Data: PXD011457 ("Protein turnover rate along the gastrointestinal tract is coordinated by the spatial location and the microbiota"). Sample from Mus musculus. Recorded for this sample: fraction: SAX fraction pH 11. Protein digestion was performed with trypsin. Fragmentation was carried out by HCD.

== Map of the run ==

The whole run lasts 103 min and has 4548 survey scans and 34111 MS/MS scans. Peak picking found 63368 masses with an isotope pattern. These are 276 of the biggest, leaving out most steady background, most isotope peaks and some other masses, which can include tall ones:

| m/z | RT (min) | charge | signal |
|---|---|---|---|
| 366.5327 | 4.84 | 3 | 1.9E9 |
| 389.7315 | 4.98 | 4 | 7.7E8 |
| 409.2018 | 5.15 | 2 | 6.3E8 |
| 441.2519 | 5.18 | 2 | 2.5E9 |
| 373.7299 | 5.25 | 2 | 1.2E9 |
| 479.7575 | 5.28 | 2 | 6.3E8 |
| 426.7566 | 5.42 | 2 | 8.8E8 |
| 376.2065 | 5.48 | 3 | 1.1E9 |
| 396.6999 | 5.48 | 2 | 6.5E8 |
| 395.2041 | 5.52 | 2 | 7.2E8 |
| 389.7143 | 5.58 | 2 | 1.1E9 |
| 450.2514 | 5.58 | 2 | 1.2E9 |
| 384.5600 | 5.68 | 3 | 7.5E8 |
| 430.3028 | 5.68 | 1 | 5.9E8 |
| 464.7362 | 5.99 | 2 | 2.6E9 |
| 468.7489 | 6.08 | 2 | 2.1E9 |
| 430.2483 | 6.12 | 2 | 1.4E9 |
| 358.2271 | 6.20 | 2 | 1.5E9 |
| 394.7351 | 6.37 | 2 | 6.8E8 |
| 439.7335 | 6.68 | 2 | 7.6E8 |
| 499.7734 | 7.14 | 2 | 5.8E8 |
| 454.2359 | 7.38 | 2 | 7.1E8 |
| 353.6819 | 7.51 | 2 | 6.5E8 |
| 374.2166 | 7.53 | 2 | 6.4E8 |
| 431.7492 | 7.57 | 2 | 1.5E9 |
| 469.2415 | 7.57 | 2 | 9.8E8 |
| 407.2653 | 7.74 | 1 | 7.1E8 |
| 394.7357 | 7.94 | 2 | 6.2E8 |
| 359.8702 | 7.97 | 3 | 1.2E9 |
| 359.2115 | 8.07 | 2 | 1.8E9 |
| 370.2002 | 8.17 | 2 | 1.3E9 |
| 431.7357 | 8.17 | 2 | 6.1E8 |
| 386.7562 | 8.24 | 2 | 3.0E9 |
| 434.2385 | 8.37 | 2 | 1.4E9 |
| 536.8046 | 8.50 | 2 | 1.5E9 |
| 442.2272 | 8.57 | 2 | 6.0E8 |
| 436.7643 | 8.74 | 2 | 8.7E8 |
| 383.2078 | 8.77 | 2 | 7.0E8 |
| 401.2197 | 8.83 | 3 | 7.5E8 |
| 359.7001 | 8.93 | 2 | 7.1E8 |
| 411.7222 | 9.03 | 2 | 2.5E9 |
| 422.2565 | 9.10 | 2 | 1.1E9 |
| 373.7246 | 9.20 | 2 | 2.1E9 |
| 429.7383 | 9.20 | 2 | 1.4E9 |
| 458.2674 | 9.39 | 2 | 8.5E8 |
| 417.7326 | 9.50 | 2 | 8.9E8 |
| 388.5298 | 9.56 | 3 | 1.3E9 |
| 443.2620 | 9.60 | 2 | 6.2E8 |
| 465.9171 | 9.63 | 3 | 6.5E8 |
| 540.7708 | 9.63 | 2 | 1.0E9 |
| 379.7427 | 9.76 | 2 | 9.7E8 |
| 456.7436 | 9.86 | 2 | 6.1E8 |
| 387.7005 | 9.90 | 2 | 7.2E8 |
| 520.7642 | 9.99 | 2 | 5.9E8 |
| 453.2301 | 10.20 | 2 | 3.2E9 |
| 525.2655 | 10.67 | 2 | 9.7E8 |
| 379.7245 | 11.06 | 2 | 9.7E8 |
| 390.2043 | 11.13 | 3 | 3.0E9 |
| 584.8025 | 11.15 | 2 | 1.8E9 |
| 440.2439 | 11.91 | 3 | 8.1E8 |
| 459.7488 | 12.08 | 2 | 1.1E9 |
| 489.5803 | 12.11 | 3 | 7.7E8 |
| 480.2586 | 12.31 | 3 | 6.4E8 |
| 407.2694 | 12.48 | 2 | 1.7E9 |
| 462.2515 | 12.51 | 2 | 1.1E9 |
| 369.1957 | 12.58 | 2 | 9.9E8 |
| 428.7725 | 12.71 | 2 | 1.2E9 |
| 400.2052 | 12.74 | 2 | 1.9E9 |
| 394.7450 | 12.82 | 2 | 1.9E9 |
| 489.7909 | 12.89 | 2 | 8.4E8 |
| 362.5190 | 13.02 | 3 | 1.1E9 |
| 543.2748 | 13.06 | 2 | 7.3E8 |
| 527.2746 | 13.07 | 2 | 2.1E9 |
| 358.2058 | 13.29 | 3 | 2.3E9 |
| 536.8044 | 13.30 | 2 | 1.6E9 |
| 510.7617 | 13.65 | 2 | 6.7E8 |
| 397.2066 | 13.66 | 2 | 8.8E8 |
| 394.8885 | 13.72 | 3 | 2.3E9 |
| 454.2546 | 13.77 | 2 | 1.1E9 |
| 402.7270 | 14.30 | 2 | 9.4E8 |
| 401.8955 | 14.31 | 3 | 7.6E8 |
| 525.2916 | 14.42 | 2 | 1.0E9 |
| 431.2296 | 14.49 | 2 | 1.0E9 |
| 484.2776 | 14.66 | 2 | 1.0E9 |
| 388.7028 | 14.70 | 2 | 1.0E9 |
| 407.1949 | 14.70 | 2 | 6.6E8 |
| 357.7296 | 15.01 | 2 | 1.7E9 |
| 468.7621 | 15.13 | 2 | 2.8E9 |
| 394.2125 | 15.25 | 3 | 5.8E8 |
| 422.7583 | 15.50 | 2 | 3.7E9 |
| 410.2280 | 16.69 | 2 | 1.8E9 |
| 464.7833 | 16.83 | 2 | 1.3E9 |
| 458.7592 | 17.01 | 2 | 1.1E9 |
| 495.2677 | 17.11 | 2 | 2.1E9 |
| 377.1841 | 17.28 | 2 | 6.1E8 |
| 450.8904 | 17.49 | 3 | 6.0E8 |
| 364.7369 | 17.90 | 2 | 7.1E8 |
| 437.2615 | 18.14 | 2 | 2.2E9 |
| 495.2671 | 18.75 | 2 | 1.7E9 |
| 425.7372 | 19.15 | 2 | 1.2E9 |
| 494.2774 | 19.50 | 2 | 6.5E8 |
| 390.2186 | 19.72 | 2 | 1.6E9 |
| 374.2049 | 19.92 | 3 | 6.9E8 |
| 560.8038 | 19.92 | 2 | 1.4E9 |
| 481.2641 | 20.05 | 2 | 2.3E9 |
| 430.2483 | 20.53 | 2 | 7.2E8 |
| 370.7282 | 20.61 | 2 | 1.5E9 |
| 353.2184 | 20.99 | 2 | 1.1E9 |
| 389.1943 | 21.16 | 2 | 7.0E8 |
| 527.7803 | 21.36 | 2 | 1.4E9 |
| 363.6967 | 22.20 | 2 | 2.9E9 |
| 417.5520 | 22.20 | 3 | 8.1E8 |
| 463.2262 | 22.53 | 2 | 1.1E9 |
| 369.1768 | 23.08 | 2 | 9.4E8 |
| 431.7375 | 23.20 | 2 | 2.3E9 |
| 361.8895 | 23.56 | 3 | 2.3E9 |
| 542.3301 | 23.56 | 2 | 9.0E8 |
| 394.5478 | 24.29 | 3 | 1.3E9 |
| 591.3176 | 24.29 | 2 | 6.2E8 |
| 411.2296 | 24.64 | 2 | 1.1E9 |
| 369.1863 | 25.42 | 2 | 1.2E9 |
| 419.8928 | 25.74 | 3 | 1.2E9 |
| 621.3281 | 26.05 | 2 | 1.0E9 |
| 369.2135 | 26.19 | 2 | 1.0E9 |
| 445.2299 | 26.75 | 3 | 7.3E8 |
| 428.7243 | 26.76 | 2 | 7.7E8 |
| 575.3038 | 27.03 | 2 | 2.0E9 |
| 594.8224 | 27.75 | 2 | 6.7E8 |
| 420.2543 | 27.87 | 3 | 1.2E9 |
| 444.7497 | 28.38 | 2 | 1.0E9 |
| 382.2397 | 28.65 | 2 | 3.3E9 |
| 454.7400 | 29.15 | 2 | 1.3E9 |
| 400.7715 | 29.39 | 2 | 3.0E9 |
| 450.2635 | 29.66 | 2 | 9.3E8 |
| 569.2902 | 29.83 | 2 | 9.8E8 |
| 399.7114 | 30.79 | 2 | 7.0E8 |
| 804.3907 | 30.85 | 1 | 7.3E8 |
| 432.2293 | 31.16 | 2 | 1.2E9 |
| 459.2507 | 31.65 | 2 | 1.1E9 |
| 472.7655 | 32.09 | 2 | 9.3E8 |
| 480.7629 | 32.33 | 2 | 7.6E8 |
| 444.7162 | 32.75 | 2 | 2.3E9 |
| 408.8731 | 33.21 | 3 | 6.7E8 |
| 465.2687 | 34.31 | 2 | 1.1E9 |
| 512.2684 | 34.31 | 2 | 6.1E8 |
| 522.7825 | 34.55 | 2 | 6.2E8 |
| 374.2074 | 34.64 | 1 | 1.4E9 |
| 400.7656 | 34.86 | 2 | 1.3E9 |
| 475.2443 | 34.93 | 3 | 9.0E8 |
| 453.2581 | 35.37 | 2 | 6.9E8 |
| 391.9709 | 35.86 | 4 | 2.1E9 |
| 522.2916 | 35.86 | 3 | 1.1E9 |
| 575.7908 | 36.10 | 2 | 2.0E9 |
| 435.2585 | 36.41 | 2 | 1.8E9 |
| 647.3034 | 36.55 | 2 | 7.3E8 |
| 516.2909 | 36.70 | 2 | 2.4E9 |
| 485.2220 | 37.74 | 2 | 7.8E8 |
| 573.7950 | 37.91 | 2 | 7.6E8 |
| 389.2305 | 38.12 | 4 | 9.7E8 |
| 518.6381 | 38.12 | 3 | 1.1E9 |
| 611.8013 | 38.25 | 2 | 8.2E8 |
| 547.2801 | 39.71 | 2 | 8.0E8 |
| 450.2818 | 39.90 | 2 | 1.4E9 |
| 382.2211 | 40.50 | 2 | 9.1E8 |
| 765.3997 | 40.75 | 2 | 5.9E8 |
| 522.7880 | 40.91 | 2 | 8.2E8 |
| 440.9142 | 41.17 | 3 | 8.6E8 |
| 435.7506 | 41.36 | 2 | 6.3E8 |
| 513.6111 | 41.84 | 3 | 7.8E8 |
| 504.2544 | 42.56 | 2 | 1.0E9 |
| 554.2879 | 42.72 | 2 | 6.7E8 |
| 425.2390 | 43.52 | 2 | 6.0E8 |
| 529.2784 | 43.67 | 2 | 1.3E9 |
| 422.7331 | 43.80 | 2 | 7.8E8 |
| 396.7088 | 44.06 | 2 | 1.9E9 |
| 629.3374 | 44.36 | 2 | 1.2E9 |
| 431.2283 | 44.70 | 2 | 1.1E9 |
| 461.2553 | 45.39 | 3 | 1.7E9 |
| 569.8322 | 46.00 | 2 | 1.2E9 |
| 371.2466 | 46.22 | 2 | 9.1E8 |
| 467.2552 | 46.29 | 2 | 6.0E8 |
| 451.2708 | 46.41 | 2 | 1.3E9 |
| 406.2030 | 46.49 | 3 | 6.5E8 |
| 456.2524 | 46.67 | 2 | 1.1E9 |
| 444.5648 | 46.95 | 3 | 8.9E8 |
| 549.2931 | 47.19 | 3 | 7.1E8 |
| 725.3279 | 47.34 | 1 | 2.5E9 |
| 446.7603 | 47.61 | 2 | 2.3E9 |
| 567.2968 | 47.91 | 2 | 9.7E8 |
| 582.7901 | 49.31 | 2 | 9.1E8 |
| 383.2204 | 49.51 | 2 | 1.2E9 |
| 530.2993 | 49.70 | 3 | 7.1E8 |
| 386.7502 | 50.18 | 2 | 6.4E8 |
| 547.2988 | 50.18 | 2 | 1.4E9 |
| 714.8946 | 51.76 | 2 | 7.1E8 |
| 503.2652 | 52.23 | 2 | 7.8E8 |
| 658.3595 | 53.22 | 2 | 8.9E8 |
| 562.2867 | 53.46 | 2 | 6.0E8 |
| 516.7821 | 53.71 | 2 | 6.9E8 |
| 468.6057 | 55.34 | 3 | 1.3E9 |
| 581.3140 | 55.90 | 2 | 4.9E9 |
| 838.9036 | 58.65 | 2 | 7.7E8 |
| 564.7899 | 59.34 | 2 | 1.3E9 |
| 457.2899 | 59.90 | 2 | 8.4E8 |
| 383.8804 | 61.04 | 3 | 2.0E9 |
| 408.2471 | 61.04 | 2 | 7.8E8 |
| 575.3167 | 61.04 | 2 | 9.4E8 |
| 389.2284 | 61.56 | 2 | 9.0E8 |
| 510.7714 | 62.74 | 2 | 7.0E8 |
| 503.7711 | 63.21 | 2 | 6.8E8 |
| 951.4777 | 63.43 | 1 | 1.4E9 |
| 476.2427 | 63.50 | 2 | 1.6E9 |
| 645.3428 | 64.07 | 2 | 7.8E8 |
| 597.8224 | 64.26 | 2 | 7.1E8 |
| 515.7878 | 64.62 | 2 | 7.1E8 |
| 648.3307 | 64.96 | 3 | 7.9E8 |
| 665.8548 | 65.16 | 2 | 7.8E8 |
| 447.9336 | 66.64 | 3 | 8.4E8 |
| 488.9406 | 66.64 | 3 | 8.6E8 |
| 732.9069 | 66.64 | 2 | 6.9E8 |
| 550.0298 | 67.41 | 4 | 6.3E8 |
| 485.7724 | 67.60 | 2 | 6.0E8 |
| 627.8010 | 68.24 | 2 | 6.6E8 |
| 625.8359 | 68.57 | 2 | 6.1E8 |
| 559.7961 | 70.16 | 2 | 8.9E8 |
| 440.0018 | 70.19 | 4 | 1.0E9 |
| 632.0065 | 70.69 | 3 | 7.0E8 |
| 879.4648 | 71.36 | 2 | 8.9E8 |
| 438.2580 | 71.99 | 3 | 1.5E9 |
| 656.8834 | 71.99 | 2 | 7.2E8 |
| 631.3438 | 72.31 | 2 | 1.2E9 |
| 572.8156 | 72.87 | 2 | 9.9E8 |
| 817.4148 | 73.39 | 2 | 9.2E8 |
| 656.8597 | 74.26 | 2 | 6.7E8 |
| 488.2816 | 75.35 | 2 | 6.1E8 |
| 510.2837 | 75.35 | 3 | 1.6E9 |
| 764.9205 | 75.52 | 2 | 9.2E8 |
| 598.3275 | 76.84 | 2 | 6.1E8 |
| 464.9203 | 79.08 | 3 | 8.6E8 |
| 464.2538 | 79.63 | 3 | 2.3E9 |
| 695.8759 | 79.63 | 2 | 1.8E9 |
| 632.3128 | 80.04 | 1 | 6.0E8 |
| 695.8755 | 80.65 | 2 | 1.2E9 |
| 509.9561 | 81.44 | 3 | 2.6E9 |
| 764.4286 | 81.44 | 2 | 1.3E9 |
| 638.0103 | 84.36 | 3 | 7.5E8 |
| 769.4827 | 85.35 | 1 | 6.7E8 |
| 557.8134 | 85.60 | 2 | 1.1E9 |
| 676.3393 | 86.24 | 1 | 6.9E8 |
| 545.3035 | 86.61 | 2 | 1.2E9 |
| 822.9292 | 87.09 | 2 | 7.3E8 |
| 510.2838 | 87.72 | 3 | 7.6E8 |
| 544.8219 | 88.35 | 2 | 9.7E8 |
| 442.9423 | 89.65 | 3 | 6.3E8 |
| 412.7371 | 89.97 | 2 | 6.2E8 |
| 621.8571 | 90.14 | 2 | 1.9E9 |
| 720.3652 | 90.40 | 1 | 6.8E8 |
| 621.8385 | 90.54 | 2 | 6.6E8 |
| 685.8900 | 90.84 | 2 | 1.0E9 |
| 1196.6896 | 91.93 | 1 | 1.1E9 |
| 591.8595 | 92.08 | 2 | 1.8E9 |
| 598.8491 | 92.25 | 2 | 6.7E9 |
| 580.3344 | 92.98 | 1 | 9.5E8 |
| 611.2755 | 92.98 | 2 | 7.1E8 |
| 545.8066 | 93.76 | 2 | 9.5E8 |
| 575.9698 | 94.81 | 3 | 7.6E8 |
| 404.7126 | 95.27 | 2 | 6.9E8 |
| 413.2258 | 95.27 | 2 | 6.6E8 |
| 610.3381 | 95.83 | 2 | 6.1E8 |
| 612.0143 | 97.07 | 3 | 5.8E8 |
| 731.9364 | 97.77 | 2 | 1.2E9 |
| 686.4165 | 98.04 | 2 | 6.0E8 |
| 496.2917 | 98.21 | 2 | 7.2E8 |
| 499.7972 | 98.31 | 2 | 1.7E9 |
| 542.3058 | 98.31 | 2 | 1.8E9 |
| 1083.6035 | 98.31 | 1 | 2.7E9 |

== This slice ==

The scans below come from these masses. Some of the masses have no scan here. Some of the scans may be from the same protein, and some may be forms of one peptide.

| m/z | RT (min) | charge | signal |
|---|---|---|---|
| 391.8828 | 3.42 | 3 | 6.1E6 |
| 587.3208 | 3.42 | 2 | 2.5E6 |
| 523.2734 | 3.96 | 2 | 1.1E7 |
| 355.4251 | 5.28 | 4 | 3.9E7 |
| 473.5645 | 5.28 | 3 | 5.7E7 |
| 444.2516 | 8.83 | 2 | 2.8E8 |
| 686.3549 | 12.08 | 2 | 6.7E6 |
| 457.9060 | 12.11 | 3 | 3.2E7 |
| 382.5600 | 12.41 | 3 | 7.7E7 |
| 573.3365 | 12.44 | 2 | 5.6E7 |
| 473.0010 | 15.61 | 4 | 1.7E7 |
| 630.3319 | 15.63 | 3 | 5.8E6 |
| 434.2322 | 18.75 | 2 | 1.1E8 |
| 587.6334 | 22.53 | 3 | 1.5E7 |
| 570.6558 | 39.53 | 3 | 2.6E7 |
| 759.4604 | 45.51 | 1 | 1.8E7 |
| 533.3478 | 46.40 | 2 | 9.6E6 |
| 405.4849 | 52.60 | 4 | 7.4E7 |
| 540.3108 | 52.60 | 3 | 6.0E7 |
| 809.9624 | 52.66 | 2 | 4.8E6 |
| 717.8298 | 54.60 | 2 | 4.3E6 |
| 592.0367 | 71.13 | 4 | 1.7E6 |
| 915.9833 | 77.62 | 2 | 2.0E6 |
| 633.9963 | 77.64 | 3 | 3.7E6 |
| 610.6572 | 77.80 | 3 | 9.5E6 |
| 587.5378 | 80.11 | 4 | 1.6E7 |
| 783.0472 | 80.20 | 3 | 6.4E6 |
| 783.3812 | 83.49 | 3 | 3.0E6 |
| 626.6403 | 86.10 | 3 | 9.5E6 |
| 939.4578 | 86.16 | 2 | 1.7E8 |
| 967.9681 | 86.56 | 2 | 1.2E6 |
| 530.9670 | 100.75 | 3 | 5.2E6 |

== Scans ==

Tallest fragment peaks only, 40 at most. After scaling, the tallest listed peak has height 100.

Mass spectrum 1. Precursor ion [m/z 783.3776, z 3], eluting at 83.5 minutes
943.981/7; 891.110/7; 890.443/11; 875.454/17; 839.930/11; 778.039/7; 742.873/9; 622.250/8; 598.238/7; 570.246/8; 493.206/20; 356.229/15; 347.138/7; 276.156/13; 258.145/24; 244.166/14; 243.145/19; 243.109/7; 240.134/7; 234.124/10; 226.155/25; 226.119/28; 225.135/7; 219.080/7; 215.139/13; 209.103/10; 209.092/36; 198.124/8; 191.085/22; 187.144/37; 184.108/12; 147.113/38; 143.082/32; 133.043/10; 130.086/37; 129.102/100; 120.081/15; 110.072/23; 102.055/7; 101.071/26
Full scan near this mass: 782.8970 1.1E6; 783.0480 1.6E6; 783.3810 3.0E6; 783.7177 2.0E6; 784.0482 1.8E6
Peak annotations:
* 147.113 = y1
* 276.156 = y2
* 493.206 = y4
* 622.250 = y5
* 839.930 = y15++
* 875.454 = y16++
* 943.981 = y17++
* 219.080 = b2
* 347.138 = b3
* 598.238 = b5
* 742.873 = b14++
* 129.102 = y1-H2O
* 130.086 = y1-NH3
* 258.145 = y2-H2O
* 191.085 = a2
* 570.246 = a5
* 101.071 = imm. Q
* 102.055 = imm. E
* 110.072 = imm. H
* 120.081 = imm. F
* 133.043 = imm. C(cam)
Candidate: SMQNHAAVFRVGSVLQEGC(+57.02)EK isolated at M+1
Confidence in the match: long shot, 35%
From: Succinate dehydrogenase [ubiquinone] flavoprotein subunit, mitochondrial (Sdha, Q8K2B3), if the peptide is right

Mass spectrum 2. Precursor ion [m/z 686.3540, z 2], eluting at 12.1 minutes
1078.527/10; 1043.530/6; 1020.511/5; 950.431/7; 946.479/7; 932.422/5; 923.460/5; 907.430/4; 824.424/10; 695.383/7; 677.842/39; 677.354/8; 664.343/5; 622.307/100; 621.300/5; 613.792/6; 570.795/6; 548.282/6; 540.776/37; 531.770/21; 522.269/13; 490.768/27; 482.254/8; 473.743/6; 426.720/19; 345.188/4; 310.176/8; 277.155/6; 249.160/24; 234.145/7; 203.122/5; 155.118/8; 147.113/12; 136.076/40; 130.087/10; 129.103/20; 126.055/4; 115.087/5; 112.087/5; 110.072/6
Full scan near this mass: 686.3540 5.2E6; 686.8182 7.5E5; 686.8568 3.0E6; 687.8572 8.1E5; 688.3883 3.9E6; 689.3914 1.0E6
Peak annotations:
* 147.113 = y1
* 310.176 = y2
* 695.383 = y5
* 824.424 = y6
* 490.768 = y7++
* 277.155 = b2
* 548.282 = b4
* 531.770 = b8++
* 129.103 = y1-H2O
* 130.087 = y1-NH3
* 482.254 = y7-NH3++
* 1078.527 = y8-NH3
* 621.300 = y9-NH3++
* 249.160 = a2
* 677.354 = prec-H2O++
* 677.842 = prec-NH3++
* 112.087 = imm. R-NH3
* 136.076 = imm. Y
Candidate: IYDREQTRYK
Confidence in the match: near certain, 99%
From: Ras GTPase-activating-like protein IQGAP1 (Iqgap1, Q9JKF1)

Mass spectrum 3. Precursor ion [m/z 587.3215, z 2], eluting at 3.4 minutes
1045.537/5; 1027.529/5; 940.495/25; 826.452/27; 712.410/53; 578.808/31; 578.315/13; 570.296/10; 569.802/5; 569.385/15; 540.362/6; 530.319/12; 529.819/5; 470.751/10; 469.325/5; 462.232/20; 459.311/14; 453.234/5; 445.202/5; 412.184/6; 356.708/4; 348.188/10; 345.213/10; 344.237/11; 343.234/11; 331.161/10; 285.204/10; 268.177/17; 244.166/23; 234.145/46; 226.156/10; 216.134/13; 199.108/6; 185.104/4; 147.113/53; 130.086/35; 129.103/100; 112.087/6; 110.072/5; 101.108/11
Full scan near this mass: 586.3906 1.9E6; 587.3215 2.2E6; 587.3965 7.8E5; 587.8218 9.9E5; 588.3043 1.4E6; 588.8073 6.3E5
Peak annotations:
* 147.113 = y1
* 234.145 = y2
* 348.188 = y3
* 462.232 = y4
* 1045.537 = y10
* 285.204 = b2
* 469.325 = b4
* 540.362 = b5
* 712.410 = b7
* 356.708 = b7++
* 826.452 = b8
* 940.495 = b9
* 470.751 = b9++
* 1027.529 = b10
* 129.103 = y1-H2O
* 130.086 = y1-NH3
* 216.134 = y2-H2O
* 331.161 = y3-NH3
* 445.202 = y4-NH3
* 268.177 = b2-NH3
* 101.108 = a1
* 578.315 = prec-H2O++
* 578.808 = prec-NH3++
* 112.087 = imm. R-NH3
Candidate: KRLAAGDNNSK
Confidence in the match: near certain, 99%
From: Ras GTPase-activating-like protein IQGAP1 (Iqgap1, Q9JKF1)

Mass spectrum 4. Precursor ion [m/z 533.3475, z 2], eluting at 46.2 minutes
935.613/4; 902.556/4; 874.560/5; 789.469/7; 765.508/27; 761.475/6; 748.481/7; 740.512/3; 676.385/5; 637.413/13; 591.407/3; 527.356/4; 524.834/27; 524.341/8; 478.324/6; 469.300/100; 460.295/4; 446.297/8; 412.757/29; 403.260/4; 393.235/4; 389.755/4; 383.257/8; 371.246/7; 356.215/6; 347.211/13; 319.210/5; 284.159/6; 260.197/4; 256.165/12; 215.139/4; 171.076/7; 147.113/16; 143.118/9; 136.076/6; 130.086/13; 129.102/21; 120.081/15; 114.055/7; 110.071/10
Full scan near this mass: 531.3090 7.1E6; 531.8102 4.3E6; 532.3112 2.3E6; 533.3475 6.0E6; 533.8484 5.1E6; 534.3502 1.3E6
Peak annotations:
* 147.113 = y1
* 260.197 = y2
* 114.055 = b1
* 171.076 = b2
* 284.159 = b3
* 347.211 = b6++
* 460.295 = b8++
* 129.102 = y1-H2O
* 130.086 = y1-NH3
* 765.508 = y6-NH3
* 383.257 = y6-NH3++
* 935.613 = y8-NH3
* 676.385 = b6-NH3
* 789.469 = b7-NH3
* 902.556 = b8-NH3
* 256.165 = a3
* 524.341 = prec-H2O++
* 524.834 = prec-NH3++
Candidate: (+42.01)-AGLPRRIIK
Confidence in the match: near certain, 99%
From: Ubiquitin-conjugating enzyme E2 N (Ube2n, P61089)

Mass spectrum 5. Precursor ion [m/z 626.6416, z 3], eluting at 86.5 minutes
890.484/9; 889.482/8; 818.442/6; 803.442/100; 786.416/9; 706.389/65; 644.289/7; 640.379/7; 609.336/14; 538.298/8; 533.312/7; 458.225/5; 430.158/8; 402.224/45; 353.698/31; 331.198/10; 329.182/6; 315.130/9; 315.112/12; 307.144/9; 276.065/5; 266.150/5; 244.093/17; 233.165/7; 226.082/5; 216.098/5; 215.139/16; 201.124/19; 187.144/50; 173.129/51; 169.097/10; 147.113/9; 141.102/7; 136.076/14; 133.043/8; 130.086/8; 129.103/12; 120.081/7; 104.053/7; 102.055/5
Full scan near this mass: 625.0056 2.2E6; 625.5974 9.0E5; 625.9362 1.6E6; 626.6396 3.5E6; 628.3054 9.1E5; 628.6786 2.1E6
Peak annotations:
* 538.298 = y4
* 609.336 = y5
* 706.389 = y6
* 353.698 = y6++
* 803.442 = y7
* 402.224 = y7++
* 215.139 = b2
* 329.182 = b3
* 458.225 = b4
* 644.289 = b6
* 786.416 = y7-NH3
* 187.144 = a2
* 141.102 = int PA-CO
* 169.097 = int PA
* 173.129 = int TV-CO
* 201.124 = int TV
* 216.098 = int NE-CO
* 226.082 = int NE-H2O
* 244.093 = int NE
* 266.150 = int PPA
* 276.065 = int DC(+57.02)
* 315.130 = int NEA
* 430.158 = int NEAD
* 102.055 = imm. E
* 133.043 = imm. C(cam)
* 136.076 = imm. Y
Candidate: TLNEADC(+57.02)ATVPPAIRSY
Confidence in the match: near certain, 99%
From: Succinate dehydrogenase [ubiquinone] flavoprotein subunit, mitochondrial (Sdha, Q8K2B3)

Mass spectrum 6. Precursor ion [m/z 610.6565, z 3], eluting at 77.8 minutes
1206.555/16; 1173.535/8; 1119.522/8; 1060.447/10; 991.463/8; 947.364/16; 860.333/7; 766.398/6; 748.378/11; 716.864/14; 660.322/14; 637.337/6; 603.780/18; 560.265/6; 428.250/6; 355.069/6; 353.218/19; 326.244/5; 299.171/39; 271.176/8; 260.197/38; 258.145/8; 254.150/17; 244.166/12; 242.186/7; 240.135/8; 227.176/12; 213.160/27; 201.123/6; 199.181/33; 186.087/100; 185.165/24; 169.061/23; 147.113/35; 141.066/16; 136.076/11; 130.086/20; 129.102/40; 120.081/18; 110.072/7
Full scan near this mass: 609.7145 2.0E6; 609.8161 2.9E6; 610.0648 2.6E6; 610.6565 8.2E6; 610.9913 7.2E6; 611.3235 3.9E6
Peak annotations:
* 147.113 = y1
* 260.197 = y2
* 748.378 = y6
* 991.463 = y8
* 1119.522 = y10
* 560.265 = y10++
* 1206.555 = y11
* 603.780 = y11++
* 660.322 = y12++
* 716.864 = y13++
* 766.398 = y14++
* 186.087 = b2
* 299.171 = b3
* 129.102 = y1-H2O
* 130.086 = y1-NH3
* 242.186 = y2-H2O
* 169.061 = b2-NH3
* 271.176 = a3
* 185.165 = int LV-CO
* 199.181 = int LL-CO
* 201.123 = int LS
* 213.160 = int LV
* 227.176 = int LL
* 240.135 = int LSG-H2O
* 258.145 = int LSG
* 326.244 = int LVL
Candidate: ANLVLLSGANEGRC(+57.02)DLK
Confidence in the match: near certain, 99%
From: Nardilysin (Nrdc, Q8BHG1)

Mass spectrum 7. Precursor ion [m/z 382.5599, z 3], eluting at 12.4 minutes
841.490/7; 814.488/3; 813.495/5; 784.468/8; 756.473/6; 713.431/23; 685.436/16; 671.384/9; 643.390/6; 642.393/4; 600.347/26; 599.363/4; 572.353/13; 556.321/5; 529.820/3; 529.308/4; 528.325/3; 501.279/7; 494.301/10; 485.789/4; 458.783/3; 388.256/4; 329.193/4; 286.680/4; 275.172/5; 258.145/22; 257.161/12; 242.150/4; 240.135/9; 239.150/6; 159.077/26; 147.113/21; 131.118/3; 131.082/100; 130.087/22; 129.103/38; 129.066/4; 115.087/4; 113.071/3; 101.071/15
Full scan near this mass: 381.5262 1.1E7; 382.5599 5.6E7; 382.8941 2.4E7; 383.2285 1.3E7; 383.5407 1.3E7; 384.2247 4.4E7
Peak annotations:
* 147.113 = y1
* 275.172 = y2
* 388.256 = y3
* 458.783 = y8++
* 494.301 = y9++
* 529.820 = y10++
* 159.077 = b2
* 129.103 = y1-H2O
* 130.087 = y1-NH3
* 257.161 = y2-H2O
* 258.145 = y2-NH3
* 485.789 = y9-NH3++
* 131.082 = a2
* 242.150 = int LQ
* 329.193 = int ATR
* 101.071 = imm. Q
Candidate: SAATRATVLQK
Confidence in the match: near certain, 99%
From: Dolichyl-diphosphooligosaccharide--protein glycosyltransferase subunit 2 (Rpn2, Q9DBG6)

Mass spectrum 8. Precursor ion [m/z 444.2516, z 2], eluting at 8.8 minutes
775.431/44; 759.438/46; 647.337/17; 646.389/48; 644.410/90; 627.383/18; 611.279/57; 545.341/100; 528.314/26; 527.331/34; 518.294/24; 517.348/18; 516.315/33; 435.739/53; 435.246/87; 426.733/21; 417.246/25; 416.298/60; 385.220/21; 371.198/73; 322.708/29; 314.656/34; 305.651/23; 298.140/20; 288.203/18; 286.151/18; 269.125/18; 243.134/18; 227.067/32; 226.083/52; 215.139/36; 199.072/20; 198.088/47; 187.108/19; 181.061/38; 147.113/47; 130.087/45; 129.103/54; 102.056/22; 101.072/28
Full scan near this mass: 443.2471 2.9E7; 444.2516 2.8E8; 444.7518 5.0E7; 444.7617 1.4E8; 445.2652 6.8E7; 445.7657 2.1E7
Peak annotations:
* 147.113 = y1
* 416.298 = y3
* 545.341 = y4
* 644.410 = y5
* 322.708 = y5++
* 759.438 = y6
* 314.656 = b5++
* 371.198 = b6++
* 129.103 = y1-H2O
* 130.087 = y1-NH3
* 527.331 = y4-H2O
* 528.314 = y4-NH3
* 627.383 = y5-NH3
* 226.083 = b2-H2O
* 227.067 = b2-NH3
* 611.279 = b5-NH3
* 305.651 = b5-H2O++
* 101.072 = a1
* 435.246 = prec-H2O++
* 435.739 = prec-NH3++
* 286.151 = int ER
* 385.220 = int VER
* 102.056 = imm. E
Candidate: QDVERLK
Confidence in the match: near certain, 99%
From: Dolichyl-diphosphooligosaccharide--protein glycosyltransferase subunit 2 (Rpn2, Q9DBG6)

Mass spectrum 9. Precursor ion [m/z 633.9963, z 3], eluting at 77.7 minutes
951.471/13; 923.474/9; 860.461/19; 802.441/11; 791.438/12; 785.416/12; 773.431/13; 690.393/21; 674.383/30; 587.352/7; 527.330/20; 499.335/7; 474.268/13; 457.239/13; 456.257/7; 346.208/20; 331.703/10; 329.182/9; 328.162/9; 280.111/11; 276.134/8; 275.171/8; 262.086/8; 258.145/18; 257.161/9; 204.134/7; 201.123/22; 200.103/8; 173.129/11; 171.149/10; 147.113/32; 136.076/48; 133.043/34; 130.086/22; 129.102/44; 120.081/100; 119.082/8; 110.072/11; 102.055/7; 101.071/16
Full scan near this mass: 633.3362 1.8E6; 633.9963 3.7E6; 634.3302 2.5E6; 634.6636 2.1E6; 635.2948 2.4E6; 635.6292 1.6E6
Peak annotations:
* 147.113 = y1
* 275.171 = y2
* 346.208 = y3
* 474.268 = y4
* 587.352 = y5
* 674.383 = y6
* 802.441 = y7
* 527.330 = b5
* 690.393 = b6
* 791.438 = b7
* 951.471 = b8
* 129.102 = y1-H2O
* 130.086 = y1-NH3
* 257.161 = y2-H2O
* 258.145 = y2-NH3
* 329.182 = y3-NH3
* 456.257 = y4-H2O
* 457.239 = y4-NH3
* 785.416 = y7-NH3
* 773.431 = b7-H2O
* 499.335 = a5
* 923.474 = a8
* 173.129 = int SI-CO
* 200.103 = int QA
* 201.123 = int SI
* 262.086 = int TC(+57.02)
* 276.134 = int FQ
* 328.162 = int QAQ
* 101.071 = imm. Q
* 120.081 = imm. F
* 133.043 = imm. C(cam)
* 136.076 = imm. Y
Candidate: TGRVLYTC(+57.02)FQSIQAQK
Confidence in the match: near certain, 99%
From: Lys-63-specific deubiquitinase BRCC36 (Brcc3, P46737)

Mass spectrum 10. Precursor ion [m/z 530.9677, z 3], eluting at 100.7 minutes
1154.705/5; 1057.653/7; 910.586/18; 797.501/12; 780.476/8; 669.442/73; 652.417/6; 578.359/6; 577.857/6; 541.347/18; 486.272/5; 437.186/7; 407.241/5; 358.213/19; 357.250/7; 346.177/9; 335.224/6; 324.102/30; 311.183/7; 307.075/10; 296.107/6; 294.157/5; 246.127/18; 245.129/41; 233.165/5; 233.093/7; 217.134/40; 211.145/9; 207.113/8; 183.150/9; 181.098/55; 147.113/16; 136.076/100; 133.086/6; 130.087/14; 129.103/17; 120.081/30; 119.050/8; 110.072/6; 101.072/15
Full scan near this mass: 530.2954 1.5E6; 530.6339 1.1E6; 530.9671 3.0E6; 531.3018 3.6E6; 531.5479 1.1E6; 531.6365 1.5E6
Peak annotations:
* 147.113 = y1
* 669.442 = y6
* 335.224 = y6++
* 797.501 = y7
* 910.586 = y8
* 1057.653 = y9
* 1154.705 = y10
* 577.857 = y10++
* 324.102 = b2
* 437.186 = b3
* 129.103 = y1-H2O
* 130.087 = y1-NH3
* 652.417 = y6-NH3
* 780.476 = y7-NH3
* 296.107 = a2
* 183.150 = int LP-CO
* 211.145 = int LP
* 217.134 = int PF-CO
* 245.129 = int PF
* 311.183 = int PGR
* 358.213 = int LPF
* 486.272 = int PFLQ
* 101.072 = imm. Q
* 120.081 = imm. F
* 136.076 = imm. Y
* 578.359 = y10++ iso1
Candidate: YC(+57.02)LPFLQPGRLVK
Confidence in the match: near certain, 99%
From: Exosome RNA helicase MTR4 (Mtrex, Q9CZU3)

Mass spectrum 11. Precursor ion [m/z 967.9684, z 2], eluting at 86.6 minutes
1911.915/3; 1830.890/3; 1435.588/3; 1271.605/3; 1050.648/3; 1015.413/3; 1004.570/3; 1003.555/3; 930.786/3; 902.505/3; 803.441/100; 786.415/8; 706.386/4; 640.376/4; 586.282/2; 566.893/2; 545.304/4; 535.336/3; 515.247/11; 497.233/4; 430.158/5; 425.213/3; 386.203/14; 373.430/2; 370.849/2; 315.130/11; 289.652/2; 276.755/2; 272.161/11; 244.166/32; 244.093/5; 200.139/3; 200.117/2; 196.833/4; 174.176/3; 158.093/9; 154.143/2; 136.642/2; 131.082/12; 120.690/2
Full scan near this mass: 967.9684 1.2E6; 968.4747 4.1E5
Against scan 5, this peptide measures about 57.02 Da heavier. Recurring here: scan 5's y6 and y7. Moved by the same mass: that scan's b2 to 272.161, b3 to 386.203, b4 to 515.247.
Peak annotations:
* 425.213 = y3
* 706.386 = y6
* 803.441 = y7
* 902.505 = y8
* 1003.555 = y9
* 272.161 = b2
* 386.203 = b3
* 515.247 = b4
* 586.282 = b5
* 786.415 = y7-NH3
* 497.233 = b4-H2O
* 1015.413 = b9-H2O
* 131.082 = a1
* 244.166 = a2
* 244.093 = int NE
* 315.130 = int NEA
* 430.158 = int NEAD
* 535.336 = int PPAIR
Candidate: (+57.02)-TLNEADC(+57.02)ATVPPAIRSY
Confidence in the match: likely, 75%
From: Succinate dehydrogenase [ubiquinone] flavoprotein subunit, mitochondrial (Sdha, Q8K2B3), if the peptide is right

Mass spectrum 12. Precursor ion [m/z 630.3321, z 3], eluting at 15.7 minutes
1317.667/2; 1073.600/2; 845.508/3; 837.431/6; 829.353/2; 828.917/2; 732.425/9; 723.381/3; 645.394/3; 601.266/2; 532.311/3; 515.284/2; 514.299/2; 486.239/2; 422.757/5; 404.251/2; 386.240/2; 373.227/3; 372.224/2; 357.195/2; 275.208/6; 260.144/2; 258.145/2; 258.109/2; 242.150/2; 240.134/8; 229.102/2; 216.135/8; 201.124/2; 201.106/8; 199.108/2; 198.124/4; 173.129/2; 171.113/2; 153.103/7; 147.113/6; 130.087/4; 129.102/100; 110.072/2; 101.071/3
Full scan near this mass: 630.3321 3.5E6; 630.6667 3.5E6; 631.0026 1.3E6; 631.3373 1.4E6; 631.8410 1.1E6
Peak annotations:
* 147.113 = y1
* 275.208 = y2
* 404.251 = y3
* 532.311 = y4
* 645.394 = y5
* 732.425 = y6
* 845.508 = y7
* 1073.600 = y9
* 1317.667 = y11
* 723.381 = y12++
* 837.431 = y14++
* 216.135 = b2
* 129.102 = y1-H2O
* 130.087 = y1-NH3
* 386.240 = y3-H2O
* 514.299 = y4-H2O
* 515.284 = y4-NH3
* 258.145 = y4-NH3++
* 828.917 = y14-NH3++
* 198.124 = b2-H2O
* 199.108 = b2-NH3
* 357.195 = int KPM
* 486.239 = int PMKE
* 601.266 = int PMKED
* 101.071 = imm. Q
Candidate: SKPMKEDNNLSLQEKK
Confidence in the match: near certain, 99%
From: Ras GTPase-activating-like protein IQGAP1 (Iqgap1, Q9JKF1)

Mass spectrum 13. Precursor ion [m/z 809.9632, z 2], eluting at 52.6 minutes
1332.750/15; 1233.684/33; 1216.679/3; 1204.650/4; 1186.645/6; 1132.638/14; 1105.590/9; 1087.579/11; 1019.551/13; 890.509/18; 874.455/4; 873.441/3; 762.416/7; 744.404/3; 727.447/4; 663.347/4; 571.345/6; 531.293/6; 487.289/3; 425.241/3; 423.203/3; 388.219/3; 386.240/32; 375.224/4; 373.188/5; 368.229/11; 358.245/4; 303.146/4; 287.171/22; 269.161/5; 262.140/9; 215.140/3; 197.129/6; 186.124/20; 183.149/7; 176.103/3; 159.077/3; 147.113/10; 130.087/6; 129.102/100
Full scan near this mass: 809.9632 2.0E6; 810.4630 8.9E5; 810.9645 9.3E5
Peak annotations:
* 147.113 = y1
* 262.140 = y2
* 375.224 = y3
* 571.345 = y5
* 727.447 = y6
* 890.509 = y7
* 1019.551 = y8
* 1132.638 = y9
* 1233.684 = y10
* 1332.750 = y11
* 159.077 = b2
* 287.171 = b3
* 386.240 = b4
* 487.289 = b5
* 129.102 = y1-H2O
* 130.087 = y1-NH3
* 269.161 = b3-H2O
* 368.229 = b4-H2O
* 358.245 = a4
* 186.124 = int GK
* 197.129 = int PV
* 215.140 = int TL
* 425.241 = int PVID
Candidate: TGKVTLEYRPVIDK
Confidence in the match: near certain, 99%
From: Succinate dehydrogenase [ubiquinone] flavoprotein subunit, mitochondrial (Sdha, Q8K2B3)

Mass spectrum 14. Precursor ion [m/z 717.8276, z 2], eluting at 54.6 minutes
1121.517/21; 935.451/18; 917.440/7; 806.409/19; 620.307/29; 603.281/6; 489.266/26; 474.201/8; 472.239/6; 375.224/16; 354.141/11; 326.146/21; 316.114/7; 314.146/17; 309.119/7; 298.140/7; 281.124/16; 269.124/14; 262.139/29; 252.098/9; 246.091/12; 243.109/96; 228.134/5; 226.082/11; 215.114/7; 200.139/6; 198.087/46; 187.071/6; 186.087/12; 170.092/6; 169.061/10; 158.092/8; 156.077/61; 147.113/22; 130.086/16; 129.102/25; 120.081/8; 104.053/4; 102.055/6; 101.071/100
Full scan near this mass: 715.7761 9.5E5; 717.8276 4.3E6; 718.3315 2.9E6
Peak annotations:
* 147.113 = y1
* 262.139 = y2
* 375.224 = y3
* 489.266 = y4
* 620.307 = y5
* 806.409 = y7
* 935.451 = y8
* 1121.517 = y10
* 243.109 = b2
* 314.146 = b3
* 129.102 = y1-H2O
* 130.086 = y1-NH3
* 472.239 = y4-NH3
* 603.281 = y5-NH3
* 917.440 = y8-H2O
* 226.082 = b2-NH3
* 354.141 = b4-NH3
* 101.071 = a1
* 215.114 = a2
* 158.092 = int NA-CO
* 169.061 = int GE-H2O
* 186.087 = int NA
* 187.071 = int GE
* 200.139 = int NL-CO
* 228.134 = int NL
* 246.091 = int MN
* 316.114 = int GEE
* 474.201 = int MNLD
* 102.055 = imm. E
* 104.053 = imm. M
Candidate: (+57.02)-ANAGEESVMNLDK
Confidence in the match: likely, 70%
From: Succinate dehydrogenase [ubiquinone] flavoprotein subunit, mitochondrial (Sdha, Q8K2B3), if the peptide is right

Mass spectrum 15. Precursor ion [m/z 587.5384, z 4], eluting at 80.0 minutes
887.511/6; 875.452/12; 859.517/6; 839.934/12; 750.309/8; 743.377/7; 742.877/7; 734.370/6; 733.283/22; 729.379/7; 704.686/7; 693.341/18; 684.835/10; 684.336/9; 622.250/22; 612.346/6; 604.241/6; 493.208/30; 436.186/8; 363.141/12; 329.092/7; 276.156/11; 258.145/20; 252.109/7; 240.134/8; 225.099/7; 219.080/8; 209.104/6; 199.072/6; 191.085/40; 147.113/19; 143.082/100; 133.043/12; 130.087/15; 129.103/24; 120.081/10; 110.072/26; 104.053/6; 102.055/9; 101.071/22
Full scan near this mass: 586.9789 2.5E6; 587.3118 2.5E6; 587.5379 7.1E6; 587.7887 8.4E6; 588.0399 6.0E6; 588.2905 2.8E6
Peak annotations:
* 147.113 = y1
* 276.156 = y2
* 436.186 = y3
* 493.208 = y4
* 622.250 = y5
* 750.309 = y6
* 839.934 = y15++
* 875.452 = y16++
* 219.080 = b2
* 693.341 = b13++
* 742.877 = b14++
* 129.103 = y1-H2O
* 130.087 = y1-NH3
* 258.145 = y2-H2O
* 604.241 = y5-H2O
* 733.283 = y6-NH3
* 684.336 = b13-H2O++
* 191.085 = a2
* 143.082 = int AA
* 209.104 = int HA
* 252.109 = int NH
* 101.071 = imm. Q
* 102.055 = imm. E
* 104.053 = imm. M
* 110.072 = imm. H
* 120.081 = imm. F
* 133.043 = imm. C(cam)
* 684.835 = b13-H2O++ iso1
* 743.377 = b14++ iso1
Candidate: SMQNHAAVFRVGSVLQEGC(+57.02)EK
Confidence in the match: near certain, 99%
From: Succinate dehydrogenase [ubiquinone] flavoprotein subunit, mitochondrial (Sdha, Q8K2B3)

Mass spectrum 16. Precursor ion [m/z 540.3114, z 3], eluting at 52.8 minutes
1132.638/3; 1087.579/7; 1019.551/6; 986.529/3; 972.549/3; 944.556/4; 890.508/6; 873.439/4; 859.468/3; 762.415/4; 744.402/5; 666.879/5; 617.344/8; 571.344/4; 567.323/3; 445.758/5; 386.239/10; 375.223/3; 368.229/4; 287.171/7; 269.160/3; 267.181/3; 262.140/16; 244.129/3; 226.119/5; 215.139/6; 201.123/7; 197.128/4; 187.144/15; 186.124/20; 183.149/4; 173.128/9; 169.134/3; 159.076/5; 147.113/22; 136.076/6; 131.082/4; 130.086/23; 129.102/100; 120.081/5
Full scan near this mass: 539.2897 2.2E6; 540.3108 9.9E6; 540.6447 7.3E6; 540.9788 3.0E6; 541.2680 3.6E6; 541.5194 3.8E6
Same neutral mass as scan 13, in a different charge state and at about the same time. Recurring here: scan 13's b4, y1, y2, y3, y5, y7, y8 and y9.
Peak annotations:
* 147.113 = y1
* 262.140 = y2
* 375.223 = y3
* 571.344 = y5
* 890.508 = y7
* 445.758 = y7++
* 1019.551 = y8
* 1132.638 = y9
* 617.344 = y10++
* 666.879 = y11++
* 159.076 = b2
* 287.171 = b3
* 386.239 = b4
* 129.102 = y1-H2O
* 130.086 = y1-NH3
* 244.129 = y2-H2O
* 269.160 = b3-H2O
* 368.229 = b4-H2O
* 131.082 = a2
* 136.076 = imm. Y
Candidate: TGKVTLEYRPVIDK
Confidence in the match: near certain, 99%
From: Succinate dehydrogenase [ubiquinone] flavoprotein subunit, mitochondrial (Sdha, Q8K2B3)

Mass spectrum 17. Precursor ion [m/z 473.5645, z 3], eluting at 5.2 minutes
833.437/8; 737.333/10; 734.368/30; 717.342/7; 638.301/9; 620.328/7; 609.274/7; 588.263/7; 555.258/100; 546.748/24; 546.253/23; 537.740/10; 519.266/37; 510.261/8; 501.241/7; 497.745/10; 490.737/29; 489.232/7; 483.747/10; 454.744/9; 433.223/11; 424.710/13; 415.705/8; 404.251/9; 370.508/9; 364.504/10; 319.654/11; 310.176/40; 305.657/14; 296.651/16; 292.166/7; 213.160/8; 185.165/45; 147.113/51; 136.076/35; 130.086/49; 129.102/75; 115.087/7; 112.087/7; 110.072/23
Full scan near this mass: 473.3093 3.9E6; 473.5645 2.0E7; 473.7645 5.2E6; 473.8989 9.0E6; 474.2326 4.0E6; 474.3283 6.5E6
Peak annotations:
* 147.113 = y1
* 310.176 = y2
* 501.241 = b5
* 638.301 = b6
* 319.654 = b6++
* 433.223 = b8++
* 497.745 = b9++
* 555.258 = b10++
* 129.102 = y1-H2O
* 130.086 = y1-NH3
* 292.166 = y2-H2O
* 424.710 = b8-NH3++
* 489.232 = b9-NH3++
* 546.253 = b10-H2O++
* 546.748 = b10-NH3++
* 110.072 = imm. H
* 112.087 = imm. R-NH3
* 136.076 = imm. Y
Candidate: ESRGAHAREDYK
Confidence in the match: near certain, 99%
From: Succinate dehydrogenase [ubiquinone] flavoprotein subunit, mitochondrial (Sdha, Q8K2B3)

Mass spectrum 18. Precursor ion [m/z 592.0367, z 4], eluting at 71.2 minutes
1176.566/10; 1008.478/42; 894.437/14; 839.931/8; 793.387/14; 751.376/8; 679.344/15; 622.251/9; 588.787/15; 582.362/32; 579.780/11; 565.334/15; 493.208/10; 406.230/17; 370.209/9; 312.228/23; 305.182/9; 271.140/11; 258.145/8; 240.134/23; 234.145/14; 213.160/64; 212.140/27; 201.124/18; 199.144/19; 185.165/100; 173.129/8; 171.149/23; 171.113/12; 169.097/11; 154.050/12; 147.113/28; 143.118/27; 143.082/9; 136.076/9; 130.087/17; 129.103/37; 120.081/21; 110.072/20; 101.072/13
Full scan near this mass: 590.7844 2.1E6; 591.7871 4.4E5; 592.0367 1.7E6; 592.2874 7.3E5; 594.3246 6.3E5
Peak annotations:
* 147.113 = y1
* 493.208 = y4
* 622.251 = y5
* 839.931 = y15++
* 579.780 = b10++
* 129.103 = y1-H2O
* 130.087 = y1-NH3
* 258.145 = y2-H2O
* 101.072 = imm. Q
* 110.072 = imm. H
* 120.081 = imm. F
Candidate: SM(+15.99)QNHAAVFRVGSVLQEGC(+57.02)EK isolated at M+2
Confidence in the match: very likely, 85%
From: Succinate dehydrogenase [ubiquinone] flavoprotein subunit, mitochondrial (Sdha, Q8K2B3)

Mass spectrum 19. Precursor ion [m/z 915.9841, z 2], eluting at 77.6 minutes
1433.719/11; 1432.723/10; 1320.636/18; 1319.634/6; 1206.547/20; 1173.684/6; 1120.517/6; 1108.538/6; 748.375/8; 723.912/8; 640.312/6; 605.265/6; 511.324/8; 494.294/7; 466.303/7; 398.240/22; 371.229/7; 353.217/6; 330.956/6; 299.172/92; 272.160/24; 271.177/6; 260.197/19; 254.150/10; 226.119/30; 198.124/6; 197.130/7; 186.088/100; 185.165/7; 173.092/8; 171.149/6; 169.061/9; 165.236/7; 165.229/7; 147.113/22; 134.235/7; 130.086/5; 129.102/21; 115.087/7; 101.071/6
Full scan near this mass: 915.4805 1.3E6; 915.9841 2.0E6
Peak annotations:
* 147.113 = y1
* 260.197 = y2
* 748.375 = y6
* 1206.547 = y11
* 1319.634 = y12
* 1432.723 = y13
* 186.088 = b2
* 299.172 = b3
* 398.240 = b4
* 511.324 = b5
* 129.102 = y1-H2O
* 130.086 = y1-NH3
* 169.061 = b2-NH3
* 494.294 = b5-NH3
* 271.177 = a3
* 371.229 = int LLSG
* 1320.636 = y12 iso1
* 1433.719 = y13 iso1
Candidate: ANLVLLSGANEGRC(+57.02)DLK isolated at M+1
Confidence in the match: near certain, 99%
From: Nardilysin (Nrdc, Q8BHG1)

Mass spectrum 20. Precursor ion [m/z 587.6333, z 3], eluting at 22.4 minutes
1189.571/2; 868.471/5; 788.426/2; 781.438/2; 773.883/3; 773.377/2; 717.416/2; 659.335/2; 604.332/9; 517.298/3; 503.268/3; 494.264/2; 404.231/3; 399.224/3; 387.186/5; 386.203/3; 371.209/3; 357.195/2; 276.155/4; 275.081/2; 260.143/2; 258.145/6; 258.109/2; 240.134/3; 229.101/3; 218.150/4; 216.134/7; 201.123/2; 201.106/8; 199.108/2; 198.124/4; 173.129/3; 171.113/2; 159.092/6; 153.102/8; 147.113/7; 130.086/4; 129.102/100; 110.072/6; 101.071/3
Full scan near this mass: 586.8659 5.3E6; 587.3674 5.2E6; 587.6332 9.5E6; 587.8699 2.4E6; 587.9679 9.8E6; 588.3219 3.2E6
Against scan 12, this peptide measures about 128.10 Da lighter. Shared peaks include that scan's b2 and y1. Moved by the same mass: scan 12's y3 to 276.155 (y2 here), y5 to 517.298 (y4 here), y6 to 604.332 (y5 here), y7 to 717.416 (y6 here), y11 to 1189.571 (y10 here).
Peak annotations:
* 147.113 = y1
* 276.155 = y2
* 517.298 = y4
* 604.332 = y5
* 717.416 = y6
* 1189.571 = y10
* 659.335 = y11++
* 773.377 = y13++
* 216.134 = b2
* 129.102 = y1-H2O
* 130.086 = y1-NH3
* 258.145 = y2-H2O
* 386.203 = y3-H2O
* 387.186 = y3-NH3
* 198.124 = b2-H2O
* 199.108 = b2-NH3
* 357.195 = int KPM
* 101.071 = imm. Q
* 773.883 = y13++ iso1
Candidate: SKPMKEDNNLSLQEK
Confidence in the match: near certain, 99%
From: Ras GTPase-activating-like protein IQGAP1 (Iqgap1, Q9JKF1)

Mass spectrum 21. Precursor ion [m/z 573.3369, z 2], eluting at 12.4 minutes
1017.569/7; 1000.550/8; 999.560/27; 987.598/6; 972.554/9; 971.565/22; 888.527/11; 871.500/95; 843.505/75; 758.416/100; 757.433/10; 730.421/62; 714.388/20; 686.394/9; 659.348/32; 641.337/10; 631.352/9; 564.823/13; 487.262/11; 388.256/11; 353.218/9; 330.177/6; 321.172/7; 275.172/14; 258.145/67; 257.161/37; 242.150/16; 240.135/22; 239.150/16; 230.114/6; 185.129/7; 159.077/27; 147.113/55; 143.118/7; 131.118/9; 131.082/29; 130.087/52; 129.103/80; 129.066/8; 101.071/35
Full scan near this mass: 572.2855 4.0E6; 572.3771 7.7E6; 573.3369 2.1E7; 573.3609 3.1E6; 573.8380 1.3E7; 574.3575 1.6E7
Same neutral mass as scan 7, at another charge and at about the same time. Recurring here: that scan's b2, y1, y2 and y3.
Peak annotations:
* 147.113 = y1
* 275.172 = y2
* 388.256 = y3
* 987.598 = y9
* 159.077 = b2
* 230.114 = b3
* 487.262 = b5
* 659.348 = b7
* 330.177 = b7++
* 758.416 = b8
* 871.500 = b9
* 999.560 = b10
* 129.103 = y1-H2O
* 130.087 = y1-NH3
* 257.161 = y2-H2O
* 258.145 = y2-NH3
* 641.337 = b7-H2O
* 321.172 = b7-H2O++
* 131.082 = a2
* 631.352 = a7
* 730.421 = a8
* 843.505 = a9
* 971.565 = a10
* 564.823 = prec-NH3++
* 242.150 = int LQ
* 101.071 = imm. Q
Candidate: SAATRATVLQK
Confidence in the match: near certain, 99%
From: Dolichyl-diphosphooligosaccharide--protein glycosyltransferase subunit 2 (Rpn2, Q9DBG6)

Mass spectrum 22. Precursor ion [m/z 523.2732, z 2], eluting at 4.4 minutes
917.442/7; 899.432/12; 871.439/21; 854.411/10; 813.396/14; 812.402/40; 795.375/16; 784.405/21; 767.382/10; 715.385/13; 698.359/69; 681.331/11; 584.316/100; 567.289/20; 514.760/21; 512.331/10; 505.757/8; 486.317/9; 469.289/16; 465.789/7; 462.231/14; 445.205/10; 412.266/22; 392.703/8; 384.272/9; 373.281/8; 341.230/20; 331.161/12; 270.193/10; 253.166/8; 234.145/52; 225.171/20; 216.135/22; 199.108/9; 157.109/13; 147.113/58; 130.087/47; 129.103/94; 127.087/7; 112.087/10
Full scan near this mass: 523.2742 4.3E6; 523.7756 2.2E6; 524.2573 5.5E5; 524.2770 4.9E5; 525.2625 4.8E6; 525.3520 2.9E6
Compared with scan 3, this peptide measures about 128.10 Da lighter. Shared peaks include that scan's y1, y2 and y4. Moved by the same mass: that scan's b4 to 341.230 (b3 here), b5 to 412.266 (b4 here), b7 to 584.316 (b6 here), b8 to 698.359 (b7 here), b9 to 812.402 (b8 here).
Peak annotations:
* 147.113 = y1
* 234.145 = y2
* 462.231 = y4
* 270.193 = b2
* 341.230 = b3
* 412.266 = b4
* 469.289 = b5
* 584.316 = b6
* 698.359 = b7
* 812.402 = b8
* 899.432 = b9
* 129.103 = y1-H2O
* 130.087 = y1-NH3
* 216.135 = y2-H2O
* 331.161 = y3-NH3
* 445.205 = y4-NH3
* 253.166 = b2-NH3
* 567.289 = b6-NH3
* 681.331 = b7-NH3
* 795.375 = b8-NH3
* 384.272 = a4
* 784.405 = a8
* 871.439 = a9
* 514.760 = prec-NH3++
* 112.087 = imm. R-NH3
Candidate: RLAAGDNNSK
Confidence in the match: near certain, 99%
From: Ras GTPase-activating-like protein IQGAP1 (Iqgap1, Q9JKF1)

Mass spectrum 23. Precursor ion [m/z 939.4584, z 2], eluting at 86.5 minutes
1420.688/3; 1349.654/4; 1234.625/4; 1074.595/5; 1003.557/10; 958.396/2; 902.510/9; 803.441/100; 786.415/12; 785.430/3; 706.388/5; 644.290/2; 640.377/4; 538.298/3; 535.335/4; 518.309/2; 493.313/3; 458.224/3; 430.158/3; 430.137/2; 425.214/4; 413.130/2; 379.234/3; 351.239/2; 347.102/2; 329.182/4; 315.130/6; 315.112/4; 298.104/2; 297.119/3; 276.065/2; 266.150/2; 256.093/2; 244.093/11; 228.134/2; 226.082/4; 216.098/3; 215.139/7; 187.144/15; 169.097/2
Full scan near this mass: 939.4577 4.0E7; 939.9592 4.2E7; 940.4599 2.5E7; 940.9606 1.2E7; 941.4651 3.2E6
The same neutral mass as scan 5, in a different charge state and at about the same time. Recurring here: scan 5's b2, b3, b4, b6, y4, y6 and y7.
Peak annotations:
* 425.214 = y3
* 538.298 = y4
* 706.388 = y6
* 803.441 = y7
* 902.510 = y8
* 1003.557 = y9
* 1074.595 = y10
* 1234.625 = y11
* 1349.654 = y12
* 1420.688 = y13
* 215.139 = b2
* 329.182 = b3
* 458.224 = b4
* 644.290 = b6
* 785.430 = y7-H2O
* 786.415 = y7-NH3
* 958.396 = b9-H2O
* 187.144 = a2
* 169.097 = int PA
* 216.098 = int NE-CO
* 226.082 = int NE-H2O
* 228.134 = int LN
* 244.093 = int NE
* 266.150 = int PPA
* 276.065 = int DC(+57.02)
* 297.119 = int NEA-H2O
* 315.130 = int NEA
* 347.102 = int ADC(+57.02)
* 379.234 = int PPAI
* 430.158 = int NEAD
* 535.335 = int PPAIR
Candidate: TLNEADC(+57.02)ATVPPAIRSY
Confidence in the match: near certain, 99%
From: Succinate dehydrogenase [ubiquinone] flavoprotein subunit, mitochondrial (Sdha, Q8K2B3)

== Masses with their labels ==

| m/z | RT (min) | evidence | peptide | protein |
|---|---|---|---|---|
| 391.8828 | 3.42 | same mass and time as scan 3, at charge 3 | KRLAAGDNNSK | Iqgap1 |
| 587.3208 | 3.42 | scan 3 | KRLAAGDNNSK | Iqgap1 |
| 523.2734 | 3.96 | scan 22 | RLAAGDNNSK | Iqgap1 |
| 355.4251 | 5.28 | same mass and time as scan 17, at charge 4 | ESRGAHAREDYK | Sdha |
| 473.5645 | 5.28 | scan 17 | ESRGAHAREDYK | Sdha |
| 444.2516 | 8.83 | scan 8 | QDVERLK | Rpn2 |
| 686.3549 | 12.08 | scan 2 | IYDREQTRYK | Iqgap1 |
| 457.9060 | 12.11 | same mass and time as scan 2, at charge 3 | IYDREQTRYK | Iqgap1 |
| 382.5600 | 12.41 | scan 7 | SAATRATVLQK | Rpn2 |
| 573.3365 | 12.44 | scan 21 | SAATRATVLQK | Rpn2 |
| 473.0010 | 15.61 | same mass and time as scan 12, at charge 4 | SKPMKEDNNLSLQEKK | Iqgap1 |
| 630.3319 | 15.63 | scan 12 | SKPMKEDNNLSLQEKK | Iqgap1 |
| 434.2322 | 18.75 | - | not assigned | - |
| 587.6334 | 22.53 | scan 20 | SKPMKEDNNLSLQEK | Iqgap1 |
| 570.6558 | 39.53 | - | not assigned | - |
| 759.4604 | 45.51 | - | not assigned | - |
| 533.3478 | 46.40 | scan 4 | (+42.01)-AGLPRRIIK | Ube2n |
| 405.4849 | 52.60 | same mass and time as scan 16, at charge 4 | TGKVTLEYRPVIDK | Sdha |
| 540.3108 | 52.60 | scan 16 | TGKVTLEYRPVIDK | Sdha |
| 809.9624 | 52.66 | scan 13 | TGKVTLEYRPVIDK | Sdha |
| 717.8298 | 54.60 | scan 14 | (+57.02)-ANAGEESVMNLDK (uncertain) | Sdha, if the peptide is right |
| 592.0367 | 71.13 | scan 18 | SM(+15.99)QNHAAVFRVGSVLQEGC(+57.02)EK isolated at M+2 | Sdha |
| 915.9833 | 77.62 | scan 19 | ANLVLLSGANEGRC(+57.02)DLK isolated at M+1 | Nrdc |
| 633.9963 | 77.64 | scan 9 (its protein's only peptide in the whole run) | TGRVLYTC(+57.02)FQSIQAQK | Brcc3 (rests on one peptide) |
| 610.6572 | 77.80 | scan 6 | ANLVLLSGANEGRC(+57.02)DLK | Nrdc |
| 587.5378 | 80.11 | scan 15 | SMQNHAAVFRVGSVLQEGC(+57.02)EK | Sdha |
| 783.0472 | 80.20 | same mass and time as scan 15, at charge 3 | SMQNHAAVFRVGSVLQEGC(+57.02)EK | Sdha |
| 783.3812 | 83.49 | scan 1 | SMQNHAAVFRVGSVLQEGC(+57.02)EK isolated at M+1 (only a guess) | Sdha, if the peptide is right |
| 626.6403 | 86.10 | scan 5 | TLNEADC(+57.02)ATVPPAIRSY | Sdha |
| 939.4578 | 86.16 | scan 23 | TLNEADC(+57.02)ATVPPAIRSY | Sdha |
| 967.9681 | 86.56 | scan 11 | (+57.02)-TLNEADC(+57.02)ATVPPAIRSY (uncertain) | Sdha, if the peptide is right |
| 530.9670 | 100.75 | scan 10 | YC(+57.02)LPFLQPGRLVK | Mtrex |

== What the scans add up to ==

- Scans 2, 3, 12, 20 and 22: 5 peptides of Ras GTPase-activating-like protein IQGAP1 (Iqgap1, Q9JKF1). These scans cover residues 95-104, 674-684 and 1441-1456 of its 1657 residues.
- Scans 5, 13, 15, 16, 17, 18 and 23: 4 peptides of Succinate dehydrogenase [ubiquinone] flavoprotein subunit, mitochondrial (Sdha, Q8K2B3). These scans cover residues 518-538, 587-598 and 634-664 of its 664 residues. Scans 1, 11 and 14 may belong here too.
- Scans 7, 8 and 21: 2 peptides of Dolichyl-diphosphooligosaccharide--protein glycosyltransferase subunit 2 (Rpn2, Q9DBG6). These scans cover residues 32-38 and 312-322 of its 631 residues.